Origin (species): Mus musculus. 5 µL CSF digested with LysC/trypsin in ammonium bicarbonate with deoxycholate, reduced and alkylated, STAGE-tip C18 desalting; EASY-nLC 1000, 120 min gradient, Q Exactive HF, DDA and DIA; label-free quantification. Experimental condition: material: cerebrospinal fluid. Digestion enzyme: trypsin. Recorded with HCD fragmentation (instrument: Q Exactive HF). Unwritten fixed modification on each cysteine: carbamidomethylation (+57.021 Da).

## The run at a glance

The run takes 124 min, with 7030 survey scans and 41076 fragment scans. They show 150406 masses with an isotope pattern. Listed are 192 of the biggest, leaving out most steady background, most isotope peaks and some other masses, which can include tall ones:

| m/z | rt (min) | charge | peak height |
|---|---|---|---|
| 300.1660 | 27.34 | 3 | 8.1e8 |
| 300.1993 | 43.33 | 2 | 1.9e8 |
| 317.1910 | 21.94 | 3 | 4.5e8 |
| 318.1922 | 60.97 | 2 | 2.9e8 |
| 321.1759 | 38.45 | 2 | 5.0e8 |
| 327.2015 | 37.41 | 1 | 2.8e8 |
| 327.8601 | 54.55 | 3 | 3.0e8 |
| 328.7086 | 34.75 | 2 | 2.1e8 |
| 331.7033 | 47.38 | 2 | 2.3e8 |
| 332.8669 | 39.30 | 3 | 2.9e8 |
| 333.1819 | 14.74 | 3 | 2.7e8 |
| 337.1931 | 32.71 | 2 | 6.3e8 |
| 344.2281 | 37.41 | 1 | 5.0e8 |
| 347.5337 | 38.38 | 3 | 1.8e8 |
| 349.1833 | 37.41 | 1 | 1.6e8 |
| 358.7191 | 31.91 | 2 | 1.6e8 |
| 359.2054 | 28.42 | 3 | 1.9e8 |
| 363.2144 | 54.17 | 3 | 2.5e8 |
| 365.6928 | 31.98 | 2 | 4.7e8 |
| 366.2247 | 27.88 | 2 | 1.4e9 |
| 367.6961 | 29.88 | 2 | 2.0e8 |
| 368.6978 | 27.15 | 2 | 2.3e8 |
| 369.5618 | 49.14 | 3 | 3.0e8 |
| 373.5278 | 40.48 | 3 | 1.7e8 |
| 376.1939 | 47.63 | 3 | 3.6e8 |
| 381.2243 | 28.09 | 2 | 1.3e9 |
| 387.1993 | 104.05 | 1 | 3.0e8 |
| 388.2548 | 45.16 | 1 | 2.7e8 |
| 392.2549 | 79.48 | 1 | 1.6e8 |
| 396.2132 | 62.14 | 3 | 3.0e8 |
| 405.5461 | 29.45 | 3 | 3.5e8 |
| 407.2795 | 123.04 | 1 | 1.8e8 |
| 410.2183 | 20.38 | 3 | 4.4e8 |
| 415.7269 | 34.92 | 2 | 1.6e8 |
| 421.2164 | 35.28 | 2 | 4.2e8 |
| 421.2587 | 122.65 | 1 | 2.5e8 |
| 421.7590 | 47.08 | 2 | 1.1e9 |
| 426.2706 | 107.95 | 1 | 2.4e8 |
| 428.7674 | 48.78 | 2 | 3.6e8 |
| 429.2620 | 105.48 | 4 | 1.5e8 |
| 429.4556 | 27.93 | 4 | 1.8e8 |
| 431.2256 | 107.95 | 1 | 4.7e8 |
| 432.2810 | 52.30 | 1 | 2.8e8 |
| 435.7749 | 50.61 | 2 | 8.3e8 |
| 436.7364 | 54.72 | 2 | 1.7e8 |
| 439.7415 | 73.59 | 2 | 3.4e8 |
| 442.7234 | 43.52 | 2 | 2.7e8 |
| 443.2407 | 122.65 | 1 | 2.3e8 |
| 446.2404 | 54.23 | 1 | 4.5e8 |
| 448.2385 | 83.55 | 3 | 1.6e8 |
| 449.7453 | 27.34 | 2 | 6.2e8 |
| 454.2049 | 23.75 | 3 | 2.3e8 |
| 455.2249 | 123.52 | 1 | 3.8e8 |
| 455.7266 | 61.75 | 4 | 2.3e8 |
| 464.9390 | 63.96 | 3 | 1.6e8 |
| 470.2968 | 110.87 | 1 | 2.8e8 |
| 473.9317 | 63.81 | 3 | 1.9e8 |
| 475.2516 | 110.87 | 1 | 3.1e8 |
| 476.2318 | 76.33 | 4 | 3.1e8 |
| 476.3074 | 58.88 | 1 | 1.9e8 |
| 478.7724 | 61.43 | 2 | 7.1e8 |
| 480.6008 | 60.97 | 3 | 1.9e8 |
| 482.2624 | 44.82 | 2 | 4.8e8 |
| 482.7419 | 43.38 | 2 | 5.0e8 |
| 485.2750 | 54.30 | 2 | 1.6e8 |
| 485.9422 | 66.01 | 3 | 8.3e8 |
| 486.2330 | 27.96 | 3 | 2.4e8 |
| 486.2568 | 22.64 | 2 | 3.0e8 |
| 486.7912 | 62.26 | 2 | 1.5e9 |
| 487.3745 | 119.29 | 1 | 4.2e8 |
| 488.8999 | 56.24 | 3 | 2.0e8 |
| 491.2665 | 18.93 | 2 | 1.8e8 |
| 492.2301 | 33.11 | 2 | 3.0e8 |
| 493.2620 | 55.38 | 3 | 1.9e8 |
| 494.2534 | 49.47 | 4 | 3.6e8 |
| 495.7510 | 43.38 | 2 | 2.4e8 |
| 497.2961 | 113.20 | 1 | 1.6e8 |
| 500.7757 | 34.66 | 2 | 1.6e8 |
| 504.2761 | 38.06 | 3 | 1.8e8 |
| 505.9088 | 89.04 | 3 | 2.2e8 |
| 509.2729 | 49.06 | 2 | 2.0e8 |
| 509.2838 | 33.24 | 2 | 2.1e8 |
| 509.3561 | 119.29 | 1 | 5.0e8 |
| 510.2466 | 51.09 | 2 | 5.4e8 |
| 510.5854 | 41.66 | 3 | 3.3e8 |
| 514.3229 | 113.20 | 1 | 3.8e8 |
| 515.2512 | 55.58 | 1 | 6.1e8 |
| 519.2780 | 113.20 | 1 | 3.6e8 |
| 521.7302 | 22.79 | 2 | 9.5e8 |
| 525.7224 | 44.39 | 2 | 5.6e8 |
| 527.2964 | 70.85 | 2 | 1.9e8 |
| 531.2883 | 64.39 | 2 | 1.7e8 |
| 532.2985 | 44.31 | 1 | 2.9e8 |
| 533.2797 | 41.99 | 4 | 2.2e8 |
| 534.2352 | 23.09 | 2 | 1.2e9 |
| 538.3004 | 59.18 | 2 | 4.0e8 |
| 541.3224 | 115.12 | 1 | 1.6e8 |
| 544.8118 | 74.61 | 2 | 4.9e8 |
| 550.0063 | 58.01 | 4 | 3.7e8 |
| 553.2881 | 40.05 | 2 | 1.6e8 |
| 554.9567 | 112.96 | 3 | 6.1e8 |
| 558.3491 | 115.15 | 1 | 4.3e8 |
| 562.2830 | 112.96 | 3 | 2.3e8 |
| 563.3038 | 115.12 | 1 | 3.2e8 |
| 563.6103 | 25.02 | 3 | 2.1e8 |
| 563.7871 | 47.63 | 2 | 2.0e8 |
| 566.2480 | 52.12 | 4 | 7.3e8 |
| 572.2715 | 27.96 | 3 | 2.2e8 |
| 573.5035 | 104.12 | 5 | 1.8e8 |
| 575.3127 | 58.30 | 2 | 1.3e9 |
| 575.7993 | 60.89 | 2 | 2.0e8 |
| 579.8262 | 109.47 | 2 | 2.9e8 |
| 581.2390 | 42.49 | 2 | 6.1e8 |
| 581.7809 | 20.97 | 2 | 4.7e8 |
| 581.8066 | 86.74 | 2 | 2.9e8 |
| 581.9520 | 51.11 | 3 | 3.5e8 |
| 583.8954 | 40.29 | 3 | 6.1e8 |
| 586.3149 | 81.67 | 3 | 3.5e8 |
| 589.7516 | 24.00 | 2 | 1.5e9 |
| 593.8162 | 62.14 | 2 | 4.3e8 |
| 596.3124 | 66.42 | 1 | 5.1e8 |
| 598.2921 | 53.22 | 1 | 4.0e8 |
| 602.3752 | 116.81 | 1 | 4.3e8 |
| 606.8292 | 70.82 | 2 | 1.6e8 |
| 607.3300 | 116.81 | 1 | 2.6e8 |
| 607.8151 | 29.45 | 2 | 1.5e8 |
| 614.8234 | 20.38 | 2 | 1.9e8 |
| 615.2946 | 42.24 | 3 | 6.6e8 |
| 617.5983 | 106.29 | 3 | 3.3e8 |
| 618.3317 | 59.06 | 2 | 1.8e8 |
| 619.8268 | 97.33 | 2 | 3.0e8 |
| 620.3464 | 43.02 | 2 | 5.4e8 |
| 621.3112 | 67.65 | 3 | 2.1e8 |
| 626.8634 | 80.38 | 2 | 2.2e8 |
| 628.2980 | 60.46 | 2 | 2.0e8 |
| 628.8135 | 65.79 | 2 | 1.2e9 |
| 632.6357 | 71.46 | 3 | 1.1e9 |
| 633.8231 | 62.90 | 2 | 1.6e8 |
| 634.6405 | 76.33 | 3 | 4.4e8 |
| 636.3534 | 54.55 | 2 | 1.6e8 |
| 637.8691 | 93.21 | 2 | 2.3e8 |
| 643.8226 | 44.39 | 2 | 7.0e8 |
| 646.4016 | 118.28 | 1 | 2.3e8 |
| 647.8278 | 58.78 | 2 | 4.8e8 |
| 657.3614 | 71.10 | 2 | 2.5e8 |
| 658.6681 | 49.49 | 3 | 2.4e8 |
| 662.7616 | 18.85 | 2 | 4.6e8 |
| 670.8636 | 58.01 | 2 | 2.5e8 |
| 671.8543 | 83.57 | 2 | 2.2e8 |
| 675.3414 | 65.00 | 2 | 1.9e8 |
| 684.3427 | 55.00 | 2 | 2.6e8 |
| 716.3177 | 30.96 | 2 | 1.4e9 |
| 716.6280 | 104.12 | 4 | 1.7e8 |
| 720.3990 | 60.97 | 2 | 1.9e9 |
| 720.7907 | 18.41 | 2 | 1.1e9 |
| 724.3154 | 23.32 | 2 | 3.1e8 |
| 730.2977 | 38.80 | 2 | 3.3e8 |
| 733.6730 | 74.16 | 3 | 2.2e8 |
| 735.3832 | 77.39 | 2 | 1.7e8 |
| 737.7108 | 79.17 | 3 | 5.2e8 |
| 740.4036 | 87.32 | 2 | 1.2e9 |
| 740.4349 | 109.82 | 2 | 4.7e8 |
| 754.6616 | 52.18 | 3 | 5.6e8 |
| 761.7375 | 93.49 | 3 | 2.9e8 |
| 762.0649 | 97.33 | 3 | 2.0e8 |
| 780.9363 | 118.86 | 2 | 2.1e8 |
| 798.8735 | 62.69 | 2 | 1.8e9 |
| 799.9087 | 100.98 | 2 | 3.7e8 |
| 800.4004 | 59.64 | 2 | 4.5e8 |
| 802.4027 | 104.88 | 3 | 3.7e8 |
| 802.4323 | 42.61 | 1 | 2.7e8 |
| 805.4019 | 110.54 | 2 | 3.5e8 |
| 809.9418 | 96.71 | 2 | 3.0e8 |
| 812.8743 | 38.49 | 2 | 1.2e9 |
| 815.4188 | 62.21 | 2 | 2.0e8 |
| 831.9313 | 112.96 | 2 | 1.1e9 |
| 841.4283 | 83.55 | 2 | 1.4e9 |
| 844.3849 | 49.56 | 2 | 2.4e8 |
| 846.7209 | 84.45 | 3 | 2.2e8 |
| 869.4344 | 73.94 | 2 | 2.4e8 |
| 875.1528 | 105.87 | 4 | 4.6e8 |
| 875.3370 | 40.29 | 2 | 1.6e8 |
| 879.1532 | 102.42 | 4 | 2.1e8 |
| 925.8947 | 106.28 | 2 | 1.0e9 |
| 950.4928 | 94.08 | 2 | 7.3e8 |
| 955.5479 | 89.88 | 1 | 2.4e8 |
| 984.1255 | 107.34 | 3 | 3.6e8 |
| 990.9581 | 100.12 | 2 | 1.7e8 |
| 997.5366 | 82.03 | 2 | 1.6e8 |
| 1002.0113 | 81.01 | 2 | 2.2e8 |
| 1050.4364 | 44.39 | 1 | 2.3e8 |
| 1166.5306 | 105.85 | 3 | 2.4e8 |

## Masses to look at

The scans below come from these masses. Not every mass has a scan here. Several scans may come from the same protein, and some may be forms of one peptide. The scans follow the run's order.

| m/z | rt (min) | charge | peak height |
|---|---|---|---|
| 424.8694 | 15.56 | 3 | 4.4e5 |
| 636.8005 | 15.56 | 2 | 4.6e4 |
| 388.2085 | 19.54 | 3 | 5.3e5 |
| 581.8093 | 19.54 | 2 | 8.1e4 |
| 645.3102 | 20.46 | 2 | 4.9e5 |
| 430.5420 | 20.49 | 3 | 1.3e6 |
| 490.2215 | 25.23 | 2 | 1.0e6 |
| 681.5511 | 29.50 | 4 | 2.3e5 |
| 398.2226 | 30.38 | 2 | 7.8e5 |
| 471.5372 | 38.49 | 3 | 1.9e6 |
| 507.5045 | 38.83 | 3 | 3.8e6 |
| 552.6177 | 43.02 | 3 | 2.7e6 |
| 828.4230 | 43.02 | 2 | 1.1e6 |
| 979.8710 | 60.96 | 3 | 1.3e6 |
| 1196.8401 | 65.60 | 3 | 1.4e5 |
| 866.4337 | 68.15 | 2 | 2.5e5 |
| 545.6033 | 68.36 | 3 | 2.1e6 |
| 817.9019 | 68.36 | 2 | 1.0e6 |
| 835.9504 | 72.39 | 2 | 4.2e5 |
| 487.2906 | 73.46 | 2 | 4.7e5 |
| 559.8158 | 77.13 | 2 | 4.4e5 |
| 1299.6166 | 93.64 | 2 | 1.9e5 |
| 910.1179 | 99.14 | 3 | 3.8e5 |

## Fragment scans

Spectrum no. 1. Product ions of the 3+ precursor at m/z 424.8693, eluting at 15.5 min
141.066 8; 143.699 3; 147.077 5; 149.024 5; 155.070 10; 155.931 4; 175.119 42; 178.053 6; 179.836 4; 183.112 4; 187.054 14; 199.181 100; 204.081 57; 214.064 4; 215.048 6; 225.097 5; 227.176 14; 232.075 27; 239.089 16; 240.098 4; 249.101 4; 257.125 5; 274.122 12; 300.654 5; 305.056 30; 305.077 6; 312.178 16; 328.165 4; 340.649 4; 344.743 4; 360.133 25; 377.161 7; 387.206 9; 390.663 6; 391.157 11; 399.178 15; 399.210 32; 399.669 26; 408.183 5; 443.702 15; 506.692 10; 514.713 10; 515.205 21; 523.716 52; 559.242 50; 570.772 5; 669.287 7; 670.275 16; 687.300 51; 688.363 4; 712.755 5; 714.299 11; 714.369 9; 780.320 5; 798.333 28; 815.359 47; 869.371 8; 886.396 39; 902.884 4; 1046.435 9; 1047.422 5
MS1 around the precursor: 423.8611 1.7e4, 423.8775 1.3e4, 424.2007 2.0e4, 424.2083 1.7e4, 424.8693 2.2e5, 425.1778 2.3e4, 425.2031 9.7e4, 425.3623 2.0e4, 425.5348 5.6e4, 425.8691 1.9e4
Peptide: IICAQQCSHR
Posterior probability: 99%
Protein: Epidermal growth factor receptor (Egfr, Q01279)
Fragment annotation: 175.119 y1, 312.178 y2, 399.210 y3, 559.242 y4, 687.300 y5, 815.359 y6, 408.183 y6(2+), 886.396 y7, 443.702 y7(2+), 1046.435 y8, 523.716 y8(2+), 227.176 b2, 387.206 b3, 669.287 y5-H2O, 670.275 y5-NH3, 798.333 y6-NH3, 399.178 y6-H2O(2+), 399.669 y6-NH3(2+), 869.371 y7-NH3, 514.713 y8-H2O(2+), 515.205 y8-NH3(2+), 199.181 a2, 204.081 internal CA-CO, 225.097 internal SH, 232.075 internal CA, 257.125 internal QQ, 274.122 internal IC, 328.165 internal AQQ, 360.133 internal CAQ

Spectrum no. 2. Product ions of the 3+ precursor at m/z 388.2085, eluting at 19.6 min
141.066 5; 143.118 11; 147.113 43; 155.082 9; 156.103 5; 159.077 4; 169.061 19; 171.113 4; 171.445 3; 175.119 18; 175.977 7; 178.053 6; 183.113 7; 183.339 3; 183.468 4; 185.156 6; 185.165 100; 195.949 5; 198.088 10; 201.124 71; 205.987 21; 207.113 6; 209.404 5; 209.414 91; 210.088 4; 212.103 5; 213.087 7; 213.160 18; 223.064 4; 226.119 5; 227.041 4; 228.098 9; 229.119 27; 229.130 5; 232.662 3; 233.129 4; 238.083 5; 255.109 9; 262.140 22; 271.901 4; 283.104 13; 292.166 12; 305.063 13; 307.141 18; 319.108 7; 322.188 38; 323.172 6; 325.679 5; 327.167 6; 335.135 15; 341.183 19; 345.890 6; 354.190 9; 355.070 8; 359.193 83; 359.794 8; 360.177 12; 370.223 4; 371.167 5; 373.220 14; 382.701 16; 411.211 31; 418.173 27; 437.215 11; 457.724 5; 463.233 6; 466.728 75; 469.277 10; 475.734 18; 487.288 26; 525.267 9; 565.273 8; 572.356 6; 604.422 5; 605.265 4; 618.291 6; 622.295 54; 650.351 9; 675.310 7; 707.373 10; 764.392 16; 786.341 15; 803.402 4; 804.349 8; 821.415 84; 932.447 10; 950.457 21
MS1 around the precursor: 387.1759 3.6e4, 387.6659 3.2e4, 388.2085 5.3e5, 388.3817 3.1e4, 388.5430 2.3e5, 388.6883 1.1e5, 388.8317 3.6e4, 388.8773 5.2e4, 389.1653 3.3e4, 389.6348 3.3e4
Peptide: IVEGGGYKPDK
Posterior probability: 99%
Protein: CD99 antigen-like protein 2 (Cd99l2, Q8BIF0)
Fragment annotation: 147.113 y1, 262.140 y2, 359.193 y3, 487.288 y4, 650.351 y5, 325.679 y5(2+), 707.373 y6, 354.190 y6(2+), 764.392 y7, 382.701 y7(2+), 821.415 y8, 411.211 y8(2+), 950.457 y9, 475.734 y9(2+), 525.267 y10(2+), 213.160 b2, 341.183 y3-H2O, 469.277 y4-H2O, 803.402 y8-H2O, 932.447 y9-H2O, 466.728 y9-H2O(2+), 185.165 a2, 201.124 internal VE-CO, 213.087 internal PD, 229.119 internal VE, 292.166 internal YK, 335.135 internal GGGY

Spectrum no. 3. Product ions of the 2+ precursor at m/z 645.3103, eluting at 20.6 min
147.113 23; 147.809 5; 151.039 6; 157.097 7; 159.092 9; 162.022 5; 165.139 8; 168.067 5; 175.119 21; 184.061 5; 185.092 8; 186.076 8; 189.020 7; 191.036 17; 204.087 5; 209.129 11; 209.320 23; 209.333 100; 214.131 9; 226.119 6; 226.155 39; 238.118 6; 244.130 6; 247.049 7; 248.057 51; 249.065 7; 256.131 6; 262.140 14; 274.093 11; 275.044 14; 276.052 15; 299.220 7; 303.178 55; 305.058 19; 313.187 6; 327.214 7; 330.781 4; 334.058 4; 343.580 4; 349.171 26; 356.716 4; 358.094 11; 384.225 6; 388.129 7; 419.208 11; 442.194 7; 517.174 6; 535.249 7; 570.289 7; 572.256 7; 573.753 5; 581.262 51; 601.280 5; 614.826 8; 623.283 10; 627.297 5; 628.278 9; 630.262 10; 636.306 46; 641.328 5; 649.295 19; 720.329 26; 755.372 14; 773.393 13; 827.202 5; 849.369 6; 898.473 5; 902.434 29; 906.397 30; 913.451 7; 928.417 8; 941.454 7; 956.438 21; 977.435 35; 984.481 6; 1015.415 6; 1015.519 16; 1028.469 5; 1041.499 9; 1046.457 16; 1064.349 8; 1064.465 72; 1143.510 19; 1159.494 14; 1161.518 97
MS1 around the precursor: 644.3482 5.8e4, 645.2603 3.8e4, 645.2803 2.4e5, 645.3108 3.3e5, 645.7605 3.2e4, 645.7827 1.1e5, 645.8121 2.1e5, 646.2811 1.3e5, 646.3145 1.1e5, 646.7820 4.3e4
Peptide: KPSAGEAGGWSDK
Posterior probability: 99%
Protein: CD99 antigen-like protein 2 (Cd99l2, Q8BIF0)
Fragment annotation: 147.113 y1, 262.140 y2, 349.171 y3, 535.249 y4, 649.295 y6, 720.329 y7, 849.369 y8, 906.397 y9, 977.435 y10, 1064.465 y11, 1161.518 y12, 581.262 y12(2+), 226.155 b2, 313.187 b3, 384.225 b4, 570.289 b6, 641.328 b7, 755.372 b9, 941.454 b10, 1028.469 b11, 1143.510 b12, 572.256 b12(2+), 244.130 y2-H2O, 1046.457 y11-H2O, 209.129 b2-NH3, 913.451 a10, 636.306 precursor-H2O(2+), 157.097 internal PS-CO, 185.092 internal PS, 238.118 internal PSA-H2O, 256.131 internal PSA, 442.194 internal PSAGE, 159.092 imm. W

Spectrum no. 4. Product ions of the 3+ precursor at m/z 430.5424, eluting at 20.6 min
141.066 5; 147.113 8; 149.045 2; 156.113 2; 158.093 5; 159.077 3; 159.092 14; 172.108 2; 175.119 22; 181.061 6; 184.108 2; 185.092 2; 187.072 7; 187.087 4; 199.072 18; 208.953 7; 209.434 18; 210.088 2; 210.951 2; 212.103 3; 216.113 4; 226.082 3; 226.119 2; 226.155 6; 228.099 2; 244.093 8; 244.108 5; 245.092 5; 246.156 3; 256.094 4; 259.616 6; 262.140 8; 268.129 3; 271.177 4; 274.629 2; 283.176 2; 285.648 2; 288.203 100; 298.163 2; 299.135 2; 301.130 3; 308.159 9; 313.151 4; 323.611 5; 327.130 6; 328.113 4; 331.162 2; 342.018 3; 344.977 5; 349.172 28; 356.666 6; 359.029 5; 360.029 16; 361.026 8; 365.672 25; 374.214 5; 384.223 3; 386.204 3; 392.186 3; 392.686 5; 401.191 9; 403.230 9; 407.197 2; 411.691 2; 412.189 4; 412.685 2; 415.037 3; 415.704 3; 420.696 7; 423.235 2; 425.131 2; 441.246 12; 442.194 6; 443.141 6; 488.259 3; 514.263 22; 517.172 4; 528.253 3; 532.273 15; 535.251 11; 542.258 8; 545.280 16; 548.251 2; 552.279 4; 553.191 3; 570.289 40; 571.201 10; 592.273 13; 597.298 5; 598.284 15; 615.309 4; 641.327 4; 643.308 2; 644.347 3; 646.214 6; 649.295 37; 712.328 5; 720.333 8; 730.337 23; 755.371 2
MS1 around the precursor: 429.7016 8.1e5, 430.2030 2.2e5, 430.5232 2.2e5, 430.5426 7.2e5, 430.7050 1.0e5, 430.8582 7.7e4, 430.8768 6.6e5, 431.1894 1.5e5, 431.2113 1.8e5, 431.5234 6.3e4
Same neutral mass as scan 3, at another charge and at about the same time. The peaks in common include scan 3's b7, b9, y1, y2, y3, y4, y6 and y7.
Peptide: KPSAGEAGGWSDK
Posterior probability: 99%
Protein: CD99 antigen-like protein 2 (Cd99l2, Q8BIF0)
Fragment annotation: 147.113 y1, 262.140 y2, 349.172 y3, 535.251 y4, 268.129 y4(2+), 592.273 y5, 649.295 y6, 720.333 y7, 226.155 b2, 384.223 b4, 441.246 b5, 570.289 b6, 285.648 b6(2+), 641.327 b7, 755.371 b9, 331.162 y3-H2O, 259.616 y4-NH3(2+), 423.235 b5-H2O, 552.279 b6-H2O, 301.130 internal GGW, 313.151 internal PSAG, 442.194 internal PSAGE, 159.092 imm. W

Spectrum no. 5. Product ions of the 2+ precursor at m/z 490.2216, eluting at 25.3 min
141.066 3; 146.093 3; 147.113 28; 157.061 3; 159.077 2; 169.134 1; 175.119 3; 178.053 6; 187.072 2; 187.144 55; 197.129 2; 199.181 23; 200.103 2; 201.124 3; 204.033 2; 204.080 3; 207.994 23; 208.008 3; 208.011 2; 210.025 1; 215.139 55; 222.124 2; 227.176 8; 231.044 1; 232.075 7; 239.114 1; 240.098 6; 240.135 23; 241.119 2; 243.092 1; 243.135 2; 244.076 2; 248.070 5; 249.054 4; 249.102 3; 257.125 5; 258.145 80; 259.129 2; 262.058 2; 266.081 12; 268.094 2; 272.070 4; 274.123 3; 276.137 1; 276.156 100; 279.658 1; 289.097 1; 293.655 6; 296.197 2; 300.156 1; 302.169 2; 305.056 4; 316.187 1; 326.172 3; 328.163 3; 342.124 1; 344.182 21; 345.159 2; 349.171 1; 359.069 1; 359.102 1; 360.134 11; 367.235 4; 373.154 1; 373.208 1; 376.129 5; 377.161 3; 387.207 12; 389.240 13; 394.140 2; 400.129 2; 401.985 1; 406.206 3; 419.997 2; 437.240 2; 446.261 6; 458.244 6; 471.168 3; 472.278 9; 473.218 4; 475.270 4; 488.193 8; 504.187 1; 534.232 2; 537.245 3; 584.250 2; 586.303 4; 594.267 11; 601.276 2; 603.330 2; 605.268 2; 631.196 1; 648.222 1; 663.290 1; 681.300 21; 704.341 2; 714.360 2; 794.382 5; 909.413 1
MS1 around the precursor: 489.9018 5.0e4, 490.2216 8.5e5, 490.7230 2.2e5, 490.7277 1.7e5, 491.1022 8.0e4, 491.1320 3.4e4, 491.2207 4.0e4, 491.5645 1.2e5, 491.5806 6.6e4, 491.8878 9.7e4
Relative to scan 1, this peptide measures about 293.16 Da lighter. Shared peaks include that scan's b2 and b3. Shifted by that mass: scan 1's y4 to 266.081 (y2 here), y5 to 394.140 (y3 here).
Peptide: IICAQQCS
Posterior probability: 60%
Could also be: anything else (prob. 40%)
Protein: Epidermal growth factor receptor (Egfr, Q01279), if the peptide is right
Fragment annotation: 266.081 y2, 394.140 y3, 227.176 b2, 387.207 b3, 458.244 b4, 586.303 b5, 714.360 b6, 248.070 y2-H2O, 376.129 y3-H2O, 504.187 y4-H2O, 199.181 a2

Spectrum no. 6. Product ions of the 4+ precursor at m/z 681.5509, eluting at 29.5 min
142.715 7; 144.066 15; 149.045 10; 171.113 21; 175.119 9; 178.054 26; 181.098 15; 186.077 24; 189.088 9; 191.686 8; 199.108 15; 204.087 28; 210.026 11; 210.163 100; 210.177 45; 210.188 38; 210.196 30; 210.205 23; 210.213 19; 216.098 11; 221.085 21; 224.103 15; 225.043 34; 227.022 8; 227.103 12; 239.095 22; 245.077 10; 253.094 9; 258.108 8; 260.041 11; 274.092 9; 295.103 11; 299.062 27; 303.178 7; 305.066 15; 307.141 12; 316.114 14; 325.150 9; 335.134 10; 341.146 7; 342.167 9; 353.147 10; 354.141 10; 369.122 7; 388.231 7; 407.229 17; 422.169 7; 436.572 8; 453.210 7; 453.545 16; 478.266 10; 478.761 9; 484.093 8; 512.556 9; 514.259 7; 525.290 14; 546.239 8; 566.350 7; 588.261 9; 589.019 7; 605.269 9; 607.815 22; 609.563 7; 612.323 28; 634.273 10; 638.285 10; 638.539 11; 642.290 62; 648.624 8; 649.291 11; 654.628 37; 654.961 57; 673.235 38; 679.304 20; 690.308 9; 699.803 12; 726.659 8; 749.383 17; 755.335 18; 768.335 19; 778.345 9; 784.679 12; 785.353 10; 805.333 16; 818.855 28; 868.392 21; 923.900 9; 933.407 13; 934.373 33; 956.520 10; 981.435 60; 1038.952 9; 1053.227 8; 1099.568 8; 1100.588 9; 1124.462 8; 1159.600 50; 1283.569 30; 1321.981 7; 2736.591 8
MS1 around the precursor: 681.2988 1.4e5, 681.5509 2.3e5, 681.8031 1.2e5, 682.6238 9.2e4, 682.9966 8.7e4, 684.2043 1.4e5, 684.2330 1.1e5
Peptide: DGPTSSTNPEVTHDPCNYHSHGGVR at M+2
Posterior probability: 80%
Could also be: DGPTSSTN(deam)PEVTHDPCNYHSHGGVR at M+1 (prob. 15%)
The 1 Da shift has two readings: isotope or deamidation.
Protein: Repulsive guidance molecule B (Rgmb, Q7TQ33)
Fragment annotation, taking the likeliest candidate: 175.119 y1, 388.231 y4, 525.290 y5, 612.323 y6, 749.383 y7, 1283.569 y11, 642.290 y11(2+), 699.803 y12(2+), 512.556 y13(3+), 818.855 y14(2+), 546.239 y14(3+), 868.392 y15(2+), 981.435 y17(2+), 654.628 y17(3+), 755.335 y20(3+), 768.335 b15(2+), 923.900 y16-H2O(2+), 353.147 b4-H2O, 341.146 internal NPE, 354.141 internal THD, 453.210 internal VTHD, 588.261 internal PTSSTN, 679.304 internal PEVTHD, 654.961 y17(3+)+i

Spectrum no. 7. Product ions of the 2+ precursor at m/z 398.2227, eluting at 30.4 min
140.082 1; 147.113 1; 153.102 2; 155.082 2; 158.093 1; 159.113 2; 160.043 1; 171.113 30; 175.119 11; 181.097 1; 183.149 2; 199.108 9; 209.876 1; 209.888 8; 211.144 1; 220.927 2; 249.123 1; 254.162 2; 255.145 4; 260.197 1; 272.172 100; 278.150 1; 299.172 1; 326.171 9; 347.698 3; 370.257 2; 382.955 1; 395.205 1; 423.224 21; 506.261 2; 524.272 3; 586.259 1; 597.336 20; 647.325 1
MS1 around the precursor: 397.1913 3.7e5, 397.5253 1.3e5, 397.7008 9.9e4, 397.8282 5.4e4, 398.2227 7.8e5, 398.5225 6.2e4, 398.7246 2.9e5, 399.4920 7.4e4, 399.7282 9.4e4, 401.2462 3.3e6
Peptide: TPPLDPR
Posterior probability: 95%
Protein: Epidermal growth factor receptor (Egfr, Q01279)
Fragment annotation: 175.119 y1, 272.172 y2, 597.336 y5, 299.172 y5(2+), 347.698 y6(2+), 199.108 b2, 524.272 b5, 158.093 y1-NH3, 254.162 y2-H2O, 255.145 y2-NH3, 181.097 b2-H2O, 278.150 b3-H2O, 506.261 b5-H2O, 171.113 a2, 183.149 internal PL-CO, 211.144 internal PL, 326.171 internal PLD, 423.224 internal PPLD

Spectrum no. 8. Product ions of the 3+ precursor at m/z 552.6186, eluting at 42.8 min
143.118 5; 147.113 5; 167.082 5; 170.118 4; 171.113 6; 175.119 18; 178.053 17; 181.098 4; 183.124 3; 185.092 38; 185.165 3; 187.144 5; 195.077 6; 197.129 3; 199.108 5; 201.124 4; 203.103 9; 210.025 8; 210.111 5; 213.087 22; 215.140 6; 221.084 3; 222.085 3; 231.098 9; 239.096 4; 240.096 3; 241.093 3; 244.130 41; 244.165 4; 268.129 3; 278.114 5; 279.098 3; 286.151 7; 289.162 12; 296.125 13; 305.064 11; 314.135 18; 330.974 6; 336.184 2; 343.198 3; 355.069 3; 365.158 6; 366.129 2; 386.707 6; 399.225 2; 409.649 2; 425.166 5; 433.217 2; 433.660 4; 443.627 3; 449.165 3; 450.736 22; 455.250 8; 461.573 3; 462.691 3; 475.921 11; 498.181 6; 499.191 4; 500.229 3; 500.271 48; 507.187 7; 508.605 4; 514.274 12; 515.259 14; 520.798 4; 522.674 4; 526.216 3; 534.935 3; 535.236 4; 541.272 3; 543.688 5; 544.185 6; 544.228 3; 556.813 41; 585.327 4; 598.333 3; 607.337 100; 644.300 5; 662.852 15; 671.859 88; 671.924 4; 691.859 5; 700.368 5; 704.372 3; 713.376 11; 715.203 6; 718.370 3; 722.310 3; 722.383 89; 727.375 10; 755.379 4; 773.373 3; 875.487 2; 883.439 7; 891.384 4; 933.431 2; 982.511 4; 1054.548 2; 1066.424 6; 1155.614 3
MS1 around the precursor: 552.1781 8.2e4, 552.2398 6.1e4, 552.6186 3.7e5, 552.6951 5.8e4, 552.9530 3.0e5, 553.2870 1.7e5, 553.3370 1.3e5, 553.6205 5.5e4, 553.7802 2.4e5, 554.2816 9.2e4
Peptide: DPTETLVQTRPEGGR
Posterior probability: 99%
Protein: RIKEN cDNA D430041D05 gene (D430041D05Rik, A0A2R8VKG2)
Fragment annotation: 175.119 y1, 289.162 y3, 515.259 y5, 336.184 y6(2+), 386.707 y7(2+), 450.736 y8(2+), 500.271 y9(2+), 556.813 y10(2+), 607.337 y11(2+), 671.859 y12(2+), 722.383 y13(2+), 514.274 y14(3+), 213.087 b2, 314.135 b3, 544.228 b5, 755.379 y7-NH3, 883.439 y8-NH3, 982.511 y9-NH3, 598.333 y11-H2O(2+), 662.852 y12-H2O(2+), 713.376 y13-H2O(2+), 195.077 b2-H2O, 296.125 b3-H2O, 425.166 b4-H2O, 526.216 b5-H2O, 185.092 a2, 171.113 internal PT-CO, 181.098 internal PT-H2O, 187.144 internal TL-CO, 197.129 internal TL-H2O, 199.108 internal PT, 203.103 internal TE-CO, 215.140 internal TL, 231.098 internal TE

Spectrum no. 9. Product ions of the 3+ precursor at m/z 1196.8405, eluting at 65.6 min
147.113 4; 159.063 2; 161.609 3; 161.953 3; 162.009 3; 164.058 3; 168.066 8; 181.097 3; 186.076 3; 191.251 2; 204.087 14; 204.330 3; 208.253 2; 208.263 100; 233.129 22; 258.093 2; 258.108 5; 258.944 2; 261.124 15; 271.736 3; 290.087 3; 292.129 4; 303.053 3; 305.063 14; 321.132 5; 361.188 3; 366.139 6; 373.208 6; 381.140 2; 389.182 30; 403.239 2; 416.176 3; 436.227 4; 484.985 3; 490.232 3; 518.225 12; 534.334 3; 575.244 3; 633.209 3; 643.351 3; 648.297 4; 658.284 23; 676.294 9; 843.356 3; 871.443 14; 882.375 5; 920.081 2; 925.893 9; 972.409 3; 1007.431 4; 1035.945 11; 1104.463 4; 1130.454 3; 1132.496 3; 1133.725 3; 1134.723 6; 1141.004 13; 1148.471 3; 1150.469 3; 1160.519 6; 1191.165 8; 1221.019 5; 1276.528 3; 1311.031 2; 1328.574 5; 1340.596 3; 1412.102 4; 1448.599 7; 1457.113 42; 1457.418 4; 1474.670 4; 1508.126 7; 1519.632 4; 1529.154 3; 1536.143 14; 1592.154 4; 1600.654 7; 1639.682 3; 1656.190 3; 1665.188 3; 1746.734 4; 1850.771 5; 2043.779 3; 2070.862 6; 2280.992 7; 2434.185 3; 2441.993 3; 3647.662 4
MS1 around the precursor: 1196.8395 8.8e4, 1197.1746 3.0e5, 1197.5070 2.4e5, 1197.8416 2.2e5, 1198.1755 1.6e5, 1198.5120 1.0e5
Peptide: PYQEGTPCSQCPLGYSCENSLCEPMRNPEK
Posterior probability: 99%
Protein: Peptidase inhibitor 16 (Pi16, Q9ET66)
Fragment annotation: 147.113 y1, 373.208 y3, 643.351 y5, 871.443 y7, 436.227 y7(2+), 1160.519 y9, 1474.670 y12, 882.375 y14(2+), 1850.771 y15, 925.893 y15(2+), 1007.431 y16(2+), 2070.862 y17, 1035.945 y17(2+), 2280.992 y19, 1141.004 y19(2+), 1221.019 y20(2+), 1328.574 y22(2+), 1457.113 y24(2+), 1536.143 y26(2+), 1600.654 y27(2+), 261.124 b2, 389.182 b3, 518.225 b4, 575.244 b5, 676.294 b6, 1148.471 b10, 1746.734 y14-NH3, 1132.496 y19-NH3(2+), 1276.528 y21-NH3(2+), 1448.599 y24-NH3(2+), 1592.154 y27-NH3(2+), 1656.190 y28-NH3(2+), 658.284 b6-H2O, 1130.454 b10-H2O, 233.129 a2, 361.188 a3, 490.232 a4, 648.297 a6, 1191.165 precursor-NH3(3+), 258.093 internal PC, 258.108 internal QE, 292.129 internal YQ, 416.176 internal QEGT, 633.209 internal PCSQC

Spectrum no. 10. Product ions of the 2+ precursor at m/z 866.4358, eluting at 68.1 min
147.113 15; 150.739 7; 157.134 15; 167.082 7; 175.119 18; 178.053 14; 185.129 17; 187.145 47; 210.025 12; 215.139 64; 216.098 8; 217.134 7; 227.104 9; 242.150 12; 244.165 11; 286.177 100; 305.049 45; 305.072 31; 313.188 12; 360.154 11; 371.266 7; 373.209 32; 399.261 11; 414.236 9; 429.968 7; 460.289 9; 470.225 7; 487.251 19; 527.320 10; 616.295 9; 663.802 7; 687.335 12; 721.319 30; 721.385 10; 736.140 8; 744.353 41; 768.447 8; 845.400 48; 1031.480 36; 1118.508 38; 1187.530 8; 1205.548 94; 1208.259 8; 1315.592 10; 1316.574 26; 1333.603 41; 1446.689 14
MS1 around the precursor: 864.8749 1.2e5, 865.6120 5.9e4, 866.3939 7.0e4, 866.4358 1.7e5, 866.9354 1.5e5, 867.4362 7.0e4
Peptide: TLALQSSWTGAENPEK
Posterior probability: 99%
Protein: Peptidase inhibitor 16 (Pi16, Q9ET66)
Fragment annotation: 147.113 y1, 373.209 y3, 487.251 y4, 616.295 y5, 687.335 y6, 744.353 y7, 845.400 y8, 1031.480 y9, 1118.508 y10, 1205.548 y11, 1333.603 y12, 1446.689 y13, 215.139 b2, 286.177 b3, 399.261 b4, 527.320 b5, 470.225 y4-NH3, 1187.530 y11-H2O, 1315.592 y12-H2O, 1316.574 y12-NH3, 187.145 a2, 371.266 a4, 157.134 internal LA-CO, 185.129 internal LA, 216.098 internal QS, 227.104 internal PE, 242.150 internal LQ, 313.188 internal ALQ

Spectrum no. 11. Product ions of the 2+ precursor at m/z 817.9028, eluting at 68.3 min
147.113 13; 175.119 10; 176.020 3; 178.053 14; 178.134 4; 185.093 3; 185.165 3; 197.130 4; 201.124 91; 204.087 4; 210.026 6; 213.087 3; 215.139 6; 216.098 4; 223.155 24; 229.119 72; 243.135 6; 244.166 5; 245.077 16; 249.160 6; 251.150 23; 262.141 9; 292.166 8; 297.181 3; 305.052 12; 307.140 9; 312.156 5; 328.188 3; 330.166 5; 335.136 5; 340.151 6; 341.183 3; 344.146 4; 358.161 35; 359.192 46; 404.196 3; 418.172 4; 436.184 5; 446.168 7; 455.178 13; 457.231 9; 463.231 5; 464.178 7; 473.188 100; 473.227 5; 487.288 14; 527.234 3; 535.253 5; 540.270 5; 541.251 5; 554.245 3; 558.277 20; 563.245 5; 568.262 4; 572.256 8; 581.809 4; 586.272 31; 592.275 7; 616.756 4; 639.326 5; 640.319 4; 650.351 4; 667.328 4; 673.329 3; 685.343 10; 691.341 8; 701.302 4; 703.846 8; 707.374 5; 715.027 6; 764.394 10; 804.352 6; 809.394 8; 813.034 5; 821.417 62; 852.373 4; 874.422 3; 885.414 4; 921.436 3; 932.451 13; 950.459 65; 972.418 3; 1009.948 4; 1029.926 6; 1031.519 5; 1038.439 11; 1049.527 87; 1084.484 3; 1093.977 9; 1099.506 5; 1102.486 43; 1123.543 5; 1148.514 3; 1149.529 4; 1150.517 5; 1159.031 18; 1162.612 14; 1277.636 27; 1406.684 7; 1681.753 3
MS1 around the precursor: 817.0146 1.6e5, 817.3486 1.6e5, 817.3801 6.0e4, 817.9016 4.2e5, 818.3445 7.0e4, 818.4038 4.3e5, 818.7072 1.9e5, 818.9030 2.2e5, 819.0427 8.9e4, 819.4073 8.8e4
Against scan 2, this peptide measures about 472.19 Da heavier. Recurring here: that scan's y2, y3, y4, y5, y6, y7, y8 and y9. Shifted by that mass: that scan's b2 to 685.343 (b6 here).
Peptide: DLEDIVEGGGYKPDK
Posterior probability: 99%
Protein: CD99 antigen-like protein 2 (Cd99l2, Q8BIF0)
Fragment annotation: 147.113 y1, 262.141 y2, 359.192 y3, 487.288 y4, 650.351 y5, 707.374 y6, 764.394 y7, 821.417 y8, 950.459 y9, 1049.527 y10, 1162.612 y11, 581.809 y11(2+), 1277.636 y12, 639.326 y12(2+), 1406.684 y13, 703.846 y13(2+), 229.119 b2, 358.161 b3, 473.188 b4, 586.272 b5, 685.343 b6, 1148.514 b11, 341.183 y3-H2O, 932.451 y9-H2O, 1031.519 y10-H2O, 340.151 b3-H2O, 455.178 b4-H2O, 568.262 b5-H2O, 667.328 b6-H2O, 201.124 a2, 330.166 a3, 558.277 a5, 809.394 precursor-NH3(2+), 185.093 internal PD-CO, 213.087 internal PD, 215.139 internal LE-CO, 243.135 internal LE, 245.077 internal ED, 292.166 internal YK, 328.188 internal DIV, 335.136 internal GGGY, 457.231 internal EDIV

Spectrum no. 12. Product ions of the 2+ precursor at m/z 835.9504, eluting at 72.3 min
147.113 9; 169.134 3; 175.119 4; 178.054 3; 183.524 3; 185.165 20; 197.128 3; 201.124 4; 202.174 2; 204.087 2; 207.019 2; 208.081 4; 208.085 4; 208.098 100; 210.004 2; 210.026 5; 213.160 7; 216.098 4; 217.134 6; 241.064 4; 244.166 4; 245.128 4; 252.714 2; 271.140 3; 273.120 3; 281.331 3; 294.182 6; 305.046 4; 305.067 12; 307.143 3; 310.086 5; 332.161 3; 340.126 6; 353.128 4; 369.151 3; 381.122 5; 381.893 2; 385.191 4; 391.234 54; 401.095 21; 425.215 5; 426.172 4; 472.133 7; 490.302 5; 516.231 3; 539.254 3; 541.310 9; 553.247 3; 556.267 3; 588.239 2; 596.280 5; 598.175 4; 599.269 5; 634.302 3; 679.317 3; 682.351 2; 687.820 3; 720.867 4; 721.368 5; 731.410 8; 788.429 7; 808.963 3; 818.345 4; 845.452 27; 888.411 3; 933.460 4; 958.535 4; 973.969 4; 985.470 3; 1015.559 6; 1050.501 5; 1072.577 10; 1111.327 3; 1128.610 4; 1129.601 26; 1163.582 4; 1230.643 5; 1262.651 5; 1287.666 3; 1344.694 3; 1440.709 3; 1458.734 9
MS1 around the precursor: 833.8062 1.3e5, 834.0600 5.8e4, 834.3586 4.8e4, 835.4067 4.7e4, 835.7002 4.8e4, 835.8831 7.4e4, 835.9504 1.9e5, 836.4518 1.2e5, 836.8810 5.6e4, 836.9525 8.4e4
Peptide: VLGGGGTGGGLGGPGSVPFK
Posterior probability: 99%
Protein: Protocadherin 17 (Pcdh17, Q5HZI5)
Fragment annotation: 147.113 y1, 294.182 y2, 391.234 y3, 490.302 y4, 731.410 y7, 788.429 y8, 845.452 y9, 958.535 y10, 1015.559 y11, 1072.577 y12, 1129.601 y13, 1230.643 y14, 1287.666 y15, 1344.694 y16, 1458.734 y18, 213.160 b2, 1440.709 y18-H2O, 720.867 y18-H2O(2+), 1163.582 b16-H2O, 1262.651 b17-H2O, 185.165 a2, 216.098 internal GGT, 273.120 internal GGGT, 721.368 y18-H2O(2+)+i

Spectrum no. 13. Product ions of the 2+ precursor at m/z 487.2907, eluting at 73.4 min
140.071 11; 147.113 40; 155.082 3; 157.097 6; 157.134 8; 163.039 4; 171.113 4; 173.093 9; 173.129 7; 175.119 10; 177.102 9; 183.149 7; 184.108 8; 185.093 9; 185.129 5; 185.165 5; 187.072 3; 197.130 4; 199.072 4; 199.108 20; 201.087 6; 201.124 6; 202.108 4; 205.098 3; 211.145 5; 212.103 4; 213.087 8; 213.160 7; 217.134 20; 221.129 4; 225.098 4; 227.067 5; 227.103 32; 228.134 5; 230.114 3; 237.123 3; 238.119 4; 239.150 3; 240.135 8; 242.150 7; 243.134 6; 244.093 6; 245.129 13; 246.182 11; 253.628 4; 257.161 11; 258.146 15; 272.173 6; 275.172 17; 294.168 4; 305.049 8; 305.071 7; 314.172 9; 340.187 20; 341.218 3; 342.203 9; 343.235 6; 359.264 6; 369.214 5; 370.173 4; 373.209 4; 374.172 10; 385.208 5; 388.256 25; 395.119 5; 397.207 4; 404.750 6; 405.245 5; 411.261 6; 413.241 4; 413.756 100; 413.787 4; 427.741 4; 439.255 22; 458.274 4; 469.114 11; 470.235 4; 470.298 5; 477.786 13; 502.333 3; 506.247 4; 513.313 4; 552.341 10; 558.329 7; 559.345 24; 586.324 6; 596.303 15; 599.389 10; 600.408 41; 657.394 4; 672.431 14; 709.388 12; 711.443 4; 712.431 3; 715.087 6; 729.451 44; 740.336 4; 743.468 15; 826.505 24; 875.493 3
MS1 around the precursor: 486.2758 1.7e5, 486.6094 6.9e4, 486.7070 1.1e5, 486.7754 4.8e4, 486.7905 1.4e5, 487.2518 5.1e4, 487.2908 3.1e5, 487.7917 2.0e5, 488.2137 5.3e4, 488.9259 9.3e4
Peptide: FPELVIQK
Posterior probability: 99%
Protein: Protocadherin 17 (Pcdh17, Q5HZI5)
Fragment annotation: 147.113 y1, 275.172 y2, 388.256 y3, 600.408 y5, 729.451 y6, 826.505 y7, 413.756 y7(2+), 245.129 b2, 374.172 b3, 586.324 b5, 257.161 y2-H2O, 258.146 y2-NH3, 470.298 y4-NH3, 711.443 y6-H2O, 712.431 y6-NH3, 404.750 y7-H2O(2+), 405.245 y7-NH3(2+), 217.134 a2, 558.329 a5, 340.187 internal PEL, 341.218 internal VIQ, 342.203 internal ELV, 439.255 internal PELV, 552.341 internal PELVI

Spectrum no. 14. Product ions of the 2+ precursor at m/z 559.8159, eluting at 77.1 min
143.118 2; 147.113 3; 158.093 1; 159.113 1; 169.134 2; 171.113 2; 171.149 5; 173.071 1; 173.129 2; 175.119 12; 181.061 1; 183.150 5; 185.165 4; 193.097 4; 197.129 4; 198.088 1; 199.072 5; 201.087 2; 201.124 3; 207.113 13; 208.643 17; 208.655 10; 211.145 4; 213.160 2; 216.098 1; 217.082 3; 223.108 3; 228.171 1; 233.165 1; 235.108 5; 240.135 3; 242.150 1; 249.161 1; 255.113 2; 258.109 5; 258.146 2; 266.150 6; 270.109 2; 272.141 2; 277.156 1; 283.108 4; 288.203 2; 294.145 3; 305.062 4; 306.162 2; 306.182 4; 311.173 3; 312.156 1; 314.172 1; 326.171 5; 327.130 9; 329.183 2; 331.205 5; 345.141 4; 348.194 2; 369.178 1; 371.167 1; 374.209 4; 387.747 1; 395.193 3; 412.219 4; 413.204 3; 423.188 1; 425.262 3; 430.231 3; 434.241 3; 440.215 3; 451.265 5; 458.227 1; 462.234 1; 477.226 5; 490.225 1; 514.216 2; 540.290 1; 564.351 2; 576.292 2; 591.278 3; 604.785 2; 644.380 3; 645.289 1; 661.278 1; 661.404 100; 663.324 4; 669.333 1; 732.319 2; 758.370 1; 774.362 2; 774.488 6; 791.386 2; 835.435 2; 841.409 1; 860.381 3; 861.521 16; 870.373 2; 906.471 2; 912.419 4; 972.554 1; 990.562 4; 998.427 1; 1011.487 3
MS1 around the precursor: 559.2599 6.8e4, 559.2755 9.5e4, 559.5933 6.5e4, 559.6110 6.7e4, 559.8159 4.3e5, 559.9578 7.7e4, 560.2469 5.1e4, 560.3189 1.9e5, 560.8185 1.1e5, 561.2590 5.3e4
Peptide: GAESLPIYLR
Posterior probability: 99%
Protein: RIKEN cDNA D430041D05 gene (D430041D05Rik, A0A2R8VKG2)
Fragment annotation: 175.119 y1, 288.203 y2, 451.265 y3, 564.351 y4, 661.404 y5, 331.205 y5(2+), 774.488 y6, 387.747 y6(2+), 861.521 y7, 990.562 y8, 258.109 b3, 345.141 b4, 458.227 b5, 158.093 y1-NH3, 434.241 y3-NH3, 644.380 y5-NH3, 972.554 y8-H2O, 327.130 b4-H2O, 440.215 b5-H2O, 430.231 a5, 173.129 internal SL-CO, 183.150 internal LP-CO, 199.072 internal ES-H2O, 201.087 internal AE, 201.124 internal SL, 211.145 internal LP, 217.082 internal ES, 249.161 internal IY-CO, 277.156 internal IY, 374.209 internal PIY

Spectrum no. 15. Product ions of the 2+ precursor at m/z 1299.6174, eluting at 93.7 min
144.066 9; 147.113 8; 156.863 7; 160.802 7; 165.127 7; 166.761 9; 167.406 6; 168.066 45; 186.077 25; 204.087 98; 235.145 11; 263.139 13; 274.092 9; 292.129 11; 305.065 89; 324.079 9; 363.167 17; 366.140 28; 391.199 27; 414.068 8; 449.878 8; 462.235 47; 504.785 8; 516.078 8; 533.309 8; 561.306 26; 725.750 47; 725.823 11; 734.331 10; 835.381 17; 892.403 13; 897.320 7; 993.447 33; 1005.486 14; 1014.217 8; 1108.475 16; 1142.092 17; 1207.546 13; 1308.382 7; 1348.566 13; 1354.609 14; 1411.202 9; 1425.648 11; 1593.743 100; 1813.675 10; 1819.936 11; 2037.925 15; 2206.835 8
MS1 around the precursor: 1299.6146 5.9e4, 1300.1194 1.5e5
Peptide: VYQAVTDDLPAAFVDGTTSGGDGDVK
Posterior probability: 99%
Protein: Repulsive guidance molecule B (Rgmb, Q7TQ33)
Fragment annotation: 147.113 y1, 734.331 y8, 835.381 y9, 993.447 y11, 1108.475 y12, 1207.546 y13, 1354.609 y14, 1425.648 y15, 1593.743 y17, 2037.925 y21, 263.139 b2, 391.199 b3, 462.235 b4, 561.306 b5, 892.403 b8, 1005.486 b9, 235.145 a2, 533.309 a5, 292.129 internal YQ, 363.167 internal YQA

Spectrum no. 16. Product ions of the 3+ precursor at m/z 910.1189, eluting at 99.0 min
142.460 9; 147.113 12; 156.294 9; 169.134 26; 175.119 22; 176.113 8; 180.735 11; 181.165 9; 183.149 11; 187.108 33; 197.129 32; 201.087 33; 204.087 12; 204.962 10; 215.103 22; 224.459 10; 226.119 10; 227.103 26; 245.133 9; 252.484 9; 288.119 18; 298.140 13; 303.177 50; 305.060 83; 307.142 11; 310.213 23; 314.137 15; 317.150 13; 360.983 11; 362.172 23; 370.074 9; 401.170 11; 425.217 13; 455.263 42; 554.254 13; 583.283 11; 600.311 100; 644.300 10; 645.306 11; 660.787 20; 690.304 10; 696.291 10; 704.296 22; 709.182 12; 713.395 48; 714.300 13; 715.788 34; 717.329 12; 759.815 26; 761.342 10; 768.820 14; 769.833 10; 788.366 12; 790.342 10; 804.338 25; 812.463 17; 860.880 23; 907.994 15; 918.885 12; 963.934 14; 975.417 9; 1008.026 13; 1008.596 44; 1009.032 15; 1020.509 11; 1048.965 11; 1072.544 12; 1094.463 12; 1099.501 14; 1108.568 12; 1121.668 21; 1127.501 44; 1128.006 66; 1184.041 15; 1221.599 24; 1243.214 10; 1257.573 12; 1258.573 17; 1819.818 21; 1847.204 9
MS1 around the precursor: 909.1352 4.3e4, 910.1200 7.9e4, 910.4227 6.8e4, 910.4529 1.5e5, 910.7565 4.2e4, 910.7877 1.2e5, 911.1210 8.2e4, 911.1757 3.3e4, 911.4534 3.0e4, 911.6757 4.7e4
Peptide: AESPEAEAESPLSSEALVPVLPAQER with a sodium ion in place of a proton (+21.982 Da) (unlocalised)
Posterior probability: 40%
Could also be: anything else (prob. 60%)
Protein: Peptidase inhibitor 16 (Pi16, Q9ET66), if the peptide is right
Fragment annotation: 175.119 y1, 600.311 y5, 713.395 y6, 812.463 y7, 455.263 y8(2+), 1121.668 y10, 1008.026 y19(2+), 1072.544 y20(2+), 201.087 b2, 288.119 b3, 714.300 b7, 1819.818 b18, 583.283 y5-NH3, 696.291 b7-H2O, 298.140 internal PEA, 310.213 internal LVP, 314.137 internal ESP, 401.170 internal EAEA

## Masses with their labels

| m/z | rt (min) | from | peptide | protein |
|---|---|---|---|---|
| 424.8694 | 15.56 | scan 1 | IICAQQCSHR | Egfr |
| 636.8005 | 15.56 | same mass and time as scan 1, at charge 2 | IICAQQCSHR | Egfr |
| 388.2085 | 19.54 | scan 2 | IVEGGGYKPDK | Cd99l2 |
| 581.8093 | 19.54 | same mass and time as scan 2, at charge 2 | IVEGGGYKPDK | Cd99l2 |
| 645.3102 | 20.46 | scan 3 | KPSAGEAGGWSDK | Cd99l2 |
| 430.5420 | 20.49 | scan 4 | KPSAGEAGGWSDK | Cd99l2 |
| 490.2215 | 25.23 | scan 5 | IICAQQCS (uncertain) | Egfr, if the peptide is right |
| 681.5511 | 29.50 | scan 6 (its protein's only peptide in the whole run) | DGPTSSTNPEVTHDPCNYHSHGGVR at M+2 (uncertain) | Rgmb (rests on one peptide) |
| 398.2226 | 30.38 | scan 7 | TPPLDPR | Egfr |
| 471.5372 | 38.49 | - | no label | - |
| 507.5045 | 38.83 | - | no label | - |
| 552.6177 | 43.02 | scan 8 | DPTETLVQTRPEGGR | RIKEN cDNA D430041D05 gene (A0A2R8VKG2) |
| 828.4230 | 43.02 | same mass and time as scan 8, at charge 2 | DPTETLVQTRPEGGR | RIKEN cDNA D430041D05 gene (A0A2R8VKG2) |
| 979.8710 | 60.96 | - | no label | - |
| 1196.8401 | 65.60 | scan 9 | PYQEGTPCSQCPLGYSCENSLCEPMRNPEK | Pi16 |
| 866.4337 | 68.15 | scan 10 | TLALQSSWTGAENPEK | Pi16 |
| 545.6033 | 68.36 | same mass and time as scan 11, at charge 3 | DLEDIVEGGGYKPDK | Cd99l2 |
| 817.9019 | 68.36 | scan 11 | DLEDIVEGGGYKPDK | Cd99l2 |
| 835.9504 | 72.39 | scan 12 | VLGGGGTGGGLGGPGSVPFK | Pcdh17 |
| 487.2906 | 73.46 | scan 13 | FPELVIQK | Pcdh17 |
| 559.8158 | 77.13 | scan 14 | GAESLPIYLR | RIKEN cDNA D430041D05 gene (A0A2R8VKG2) |
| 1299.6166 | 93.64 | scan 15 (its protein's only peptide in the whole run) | VYQAVTDDLPAAFVDGTTSGGDGDVK | Rgmb (rests on one peptide) |
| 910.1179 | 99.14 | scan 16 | AESPEAEAESPLSSEALVPVLPAQER + a sodium ion in place of a proton (+21.982 Da) (site open) (only a guess) | Pi16, if the peptide is right |

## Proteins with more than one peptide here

- Scans 1 and 7: 2 peptides of Epidermal growth factor receptor (Egfr, Q01279). These scans cover residues 213-222 and 384-390 of its 1210 residues. Scan 5 may belong here too.
- Scans 2, 3, 4 and 11: 3 peptides of CD99 antigen-like protein 2 (Cd99l2, Q8BIF0). These scans cover residues 112-139 of its 237 residues.
- Scans 6 and 15: 2 peptides of Repulsive guidance molecule B (Rgmb, Q7TQ33). These scans cover residues 127-151 and 234-259 of its 436 residues.
- Scans 8 and 14: 2 peptides of RIKEN cDNA D430041D05 gene (D430041D05Rik, A0A2R8VKG2). These scans cover residues 135-149 and 356-365 of its 2099 residues.
- Scans 9 and 10: 2 peptides of Peptidase inhibitor 16 (Pi16, Q9ET66). These scans cover residues 178-207 and 453-468 of its 498 residues. Scan 16 may belong here too.
- Scans 12 and 13: 2 peptides of Protocadherin 17 (Pcdh17, Q5HZI5). These scans cover residues 193-200 and 392-411 of its 1157 residues.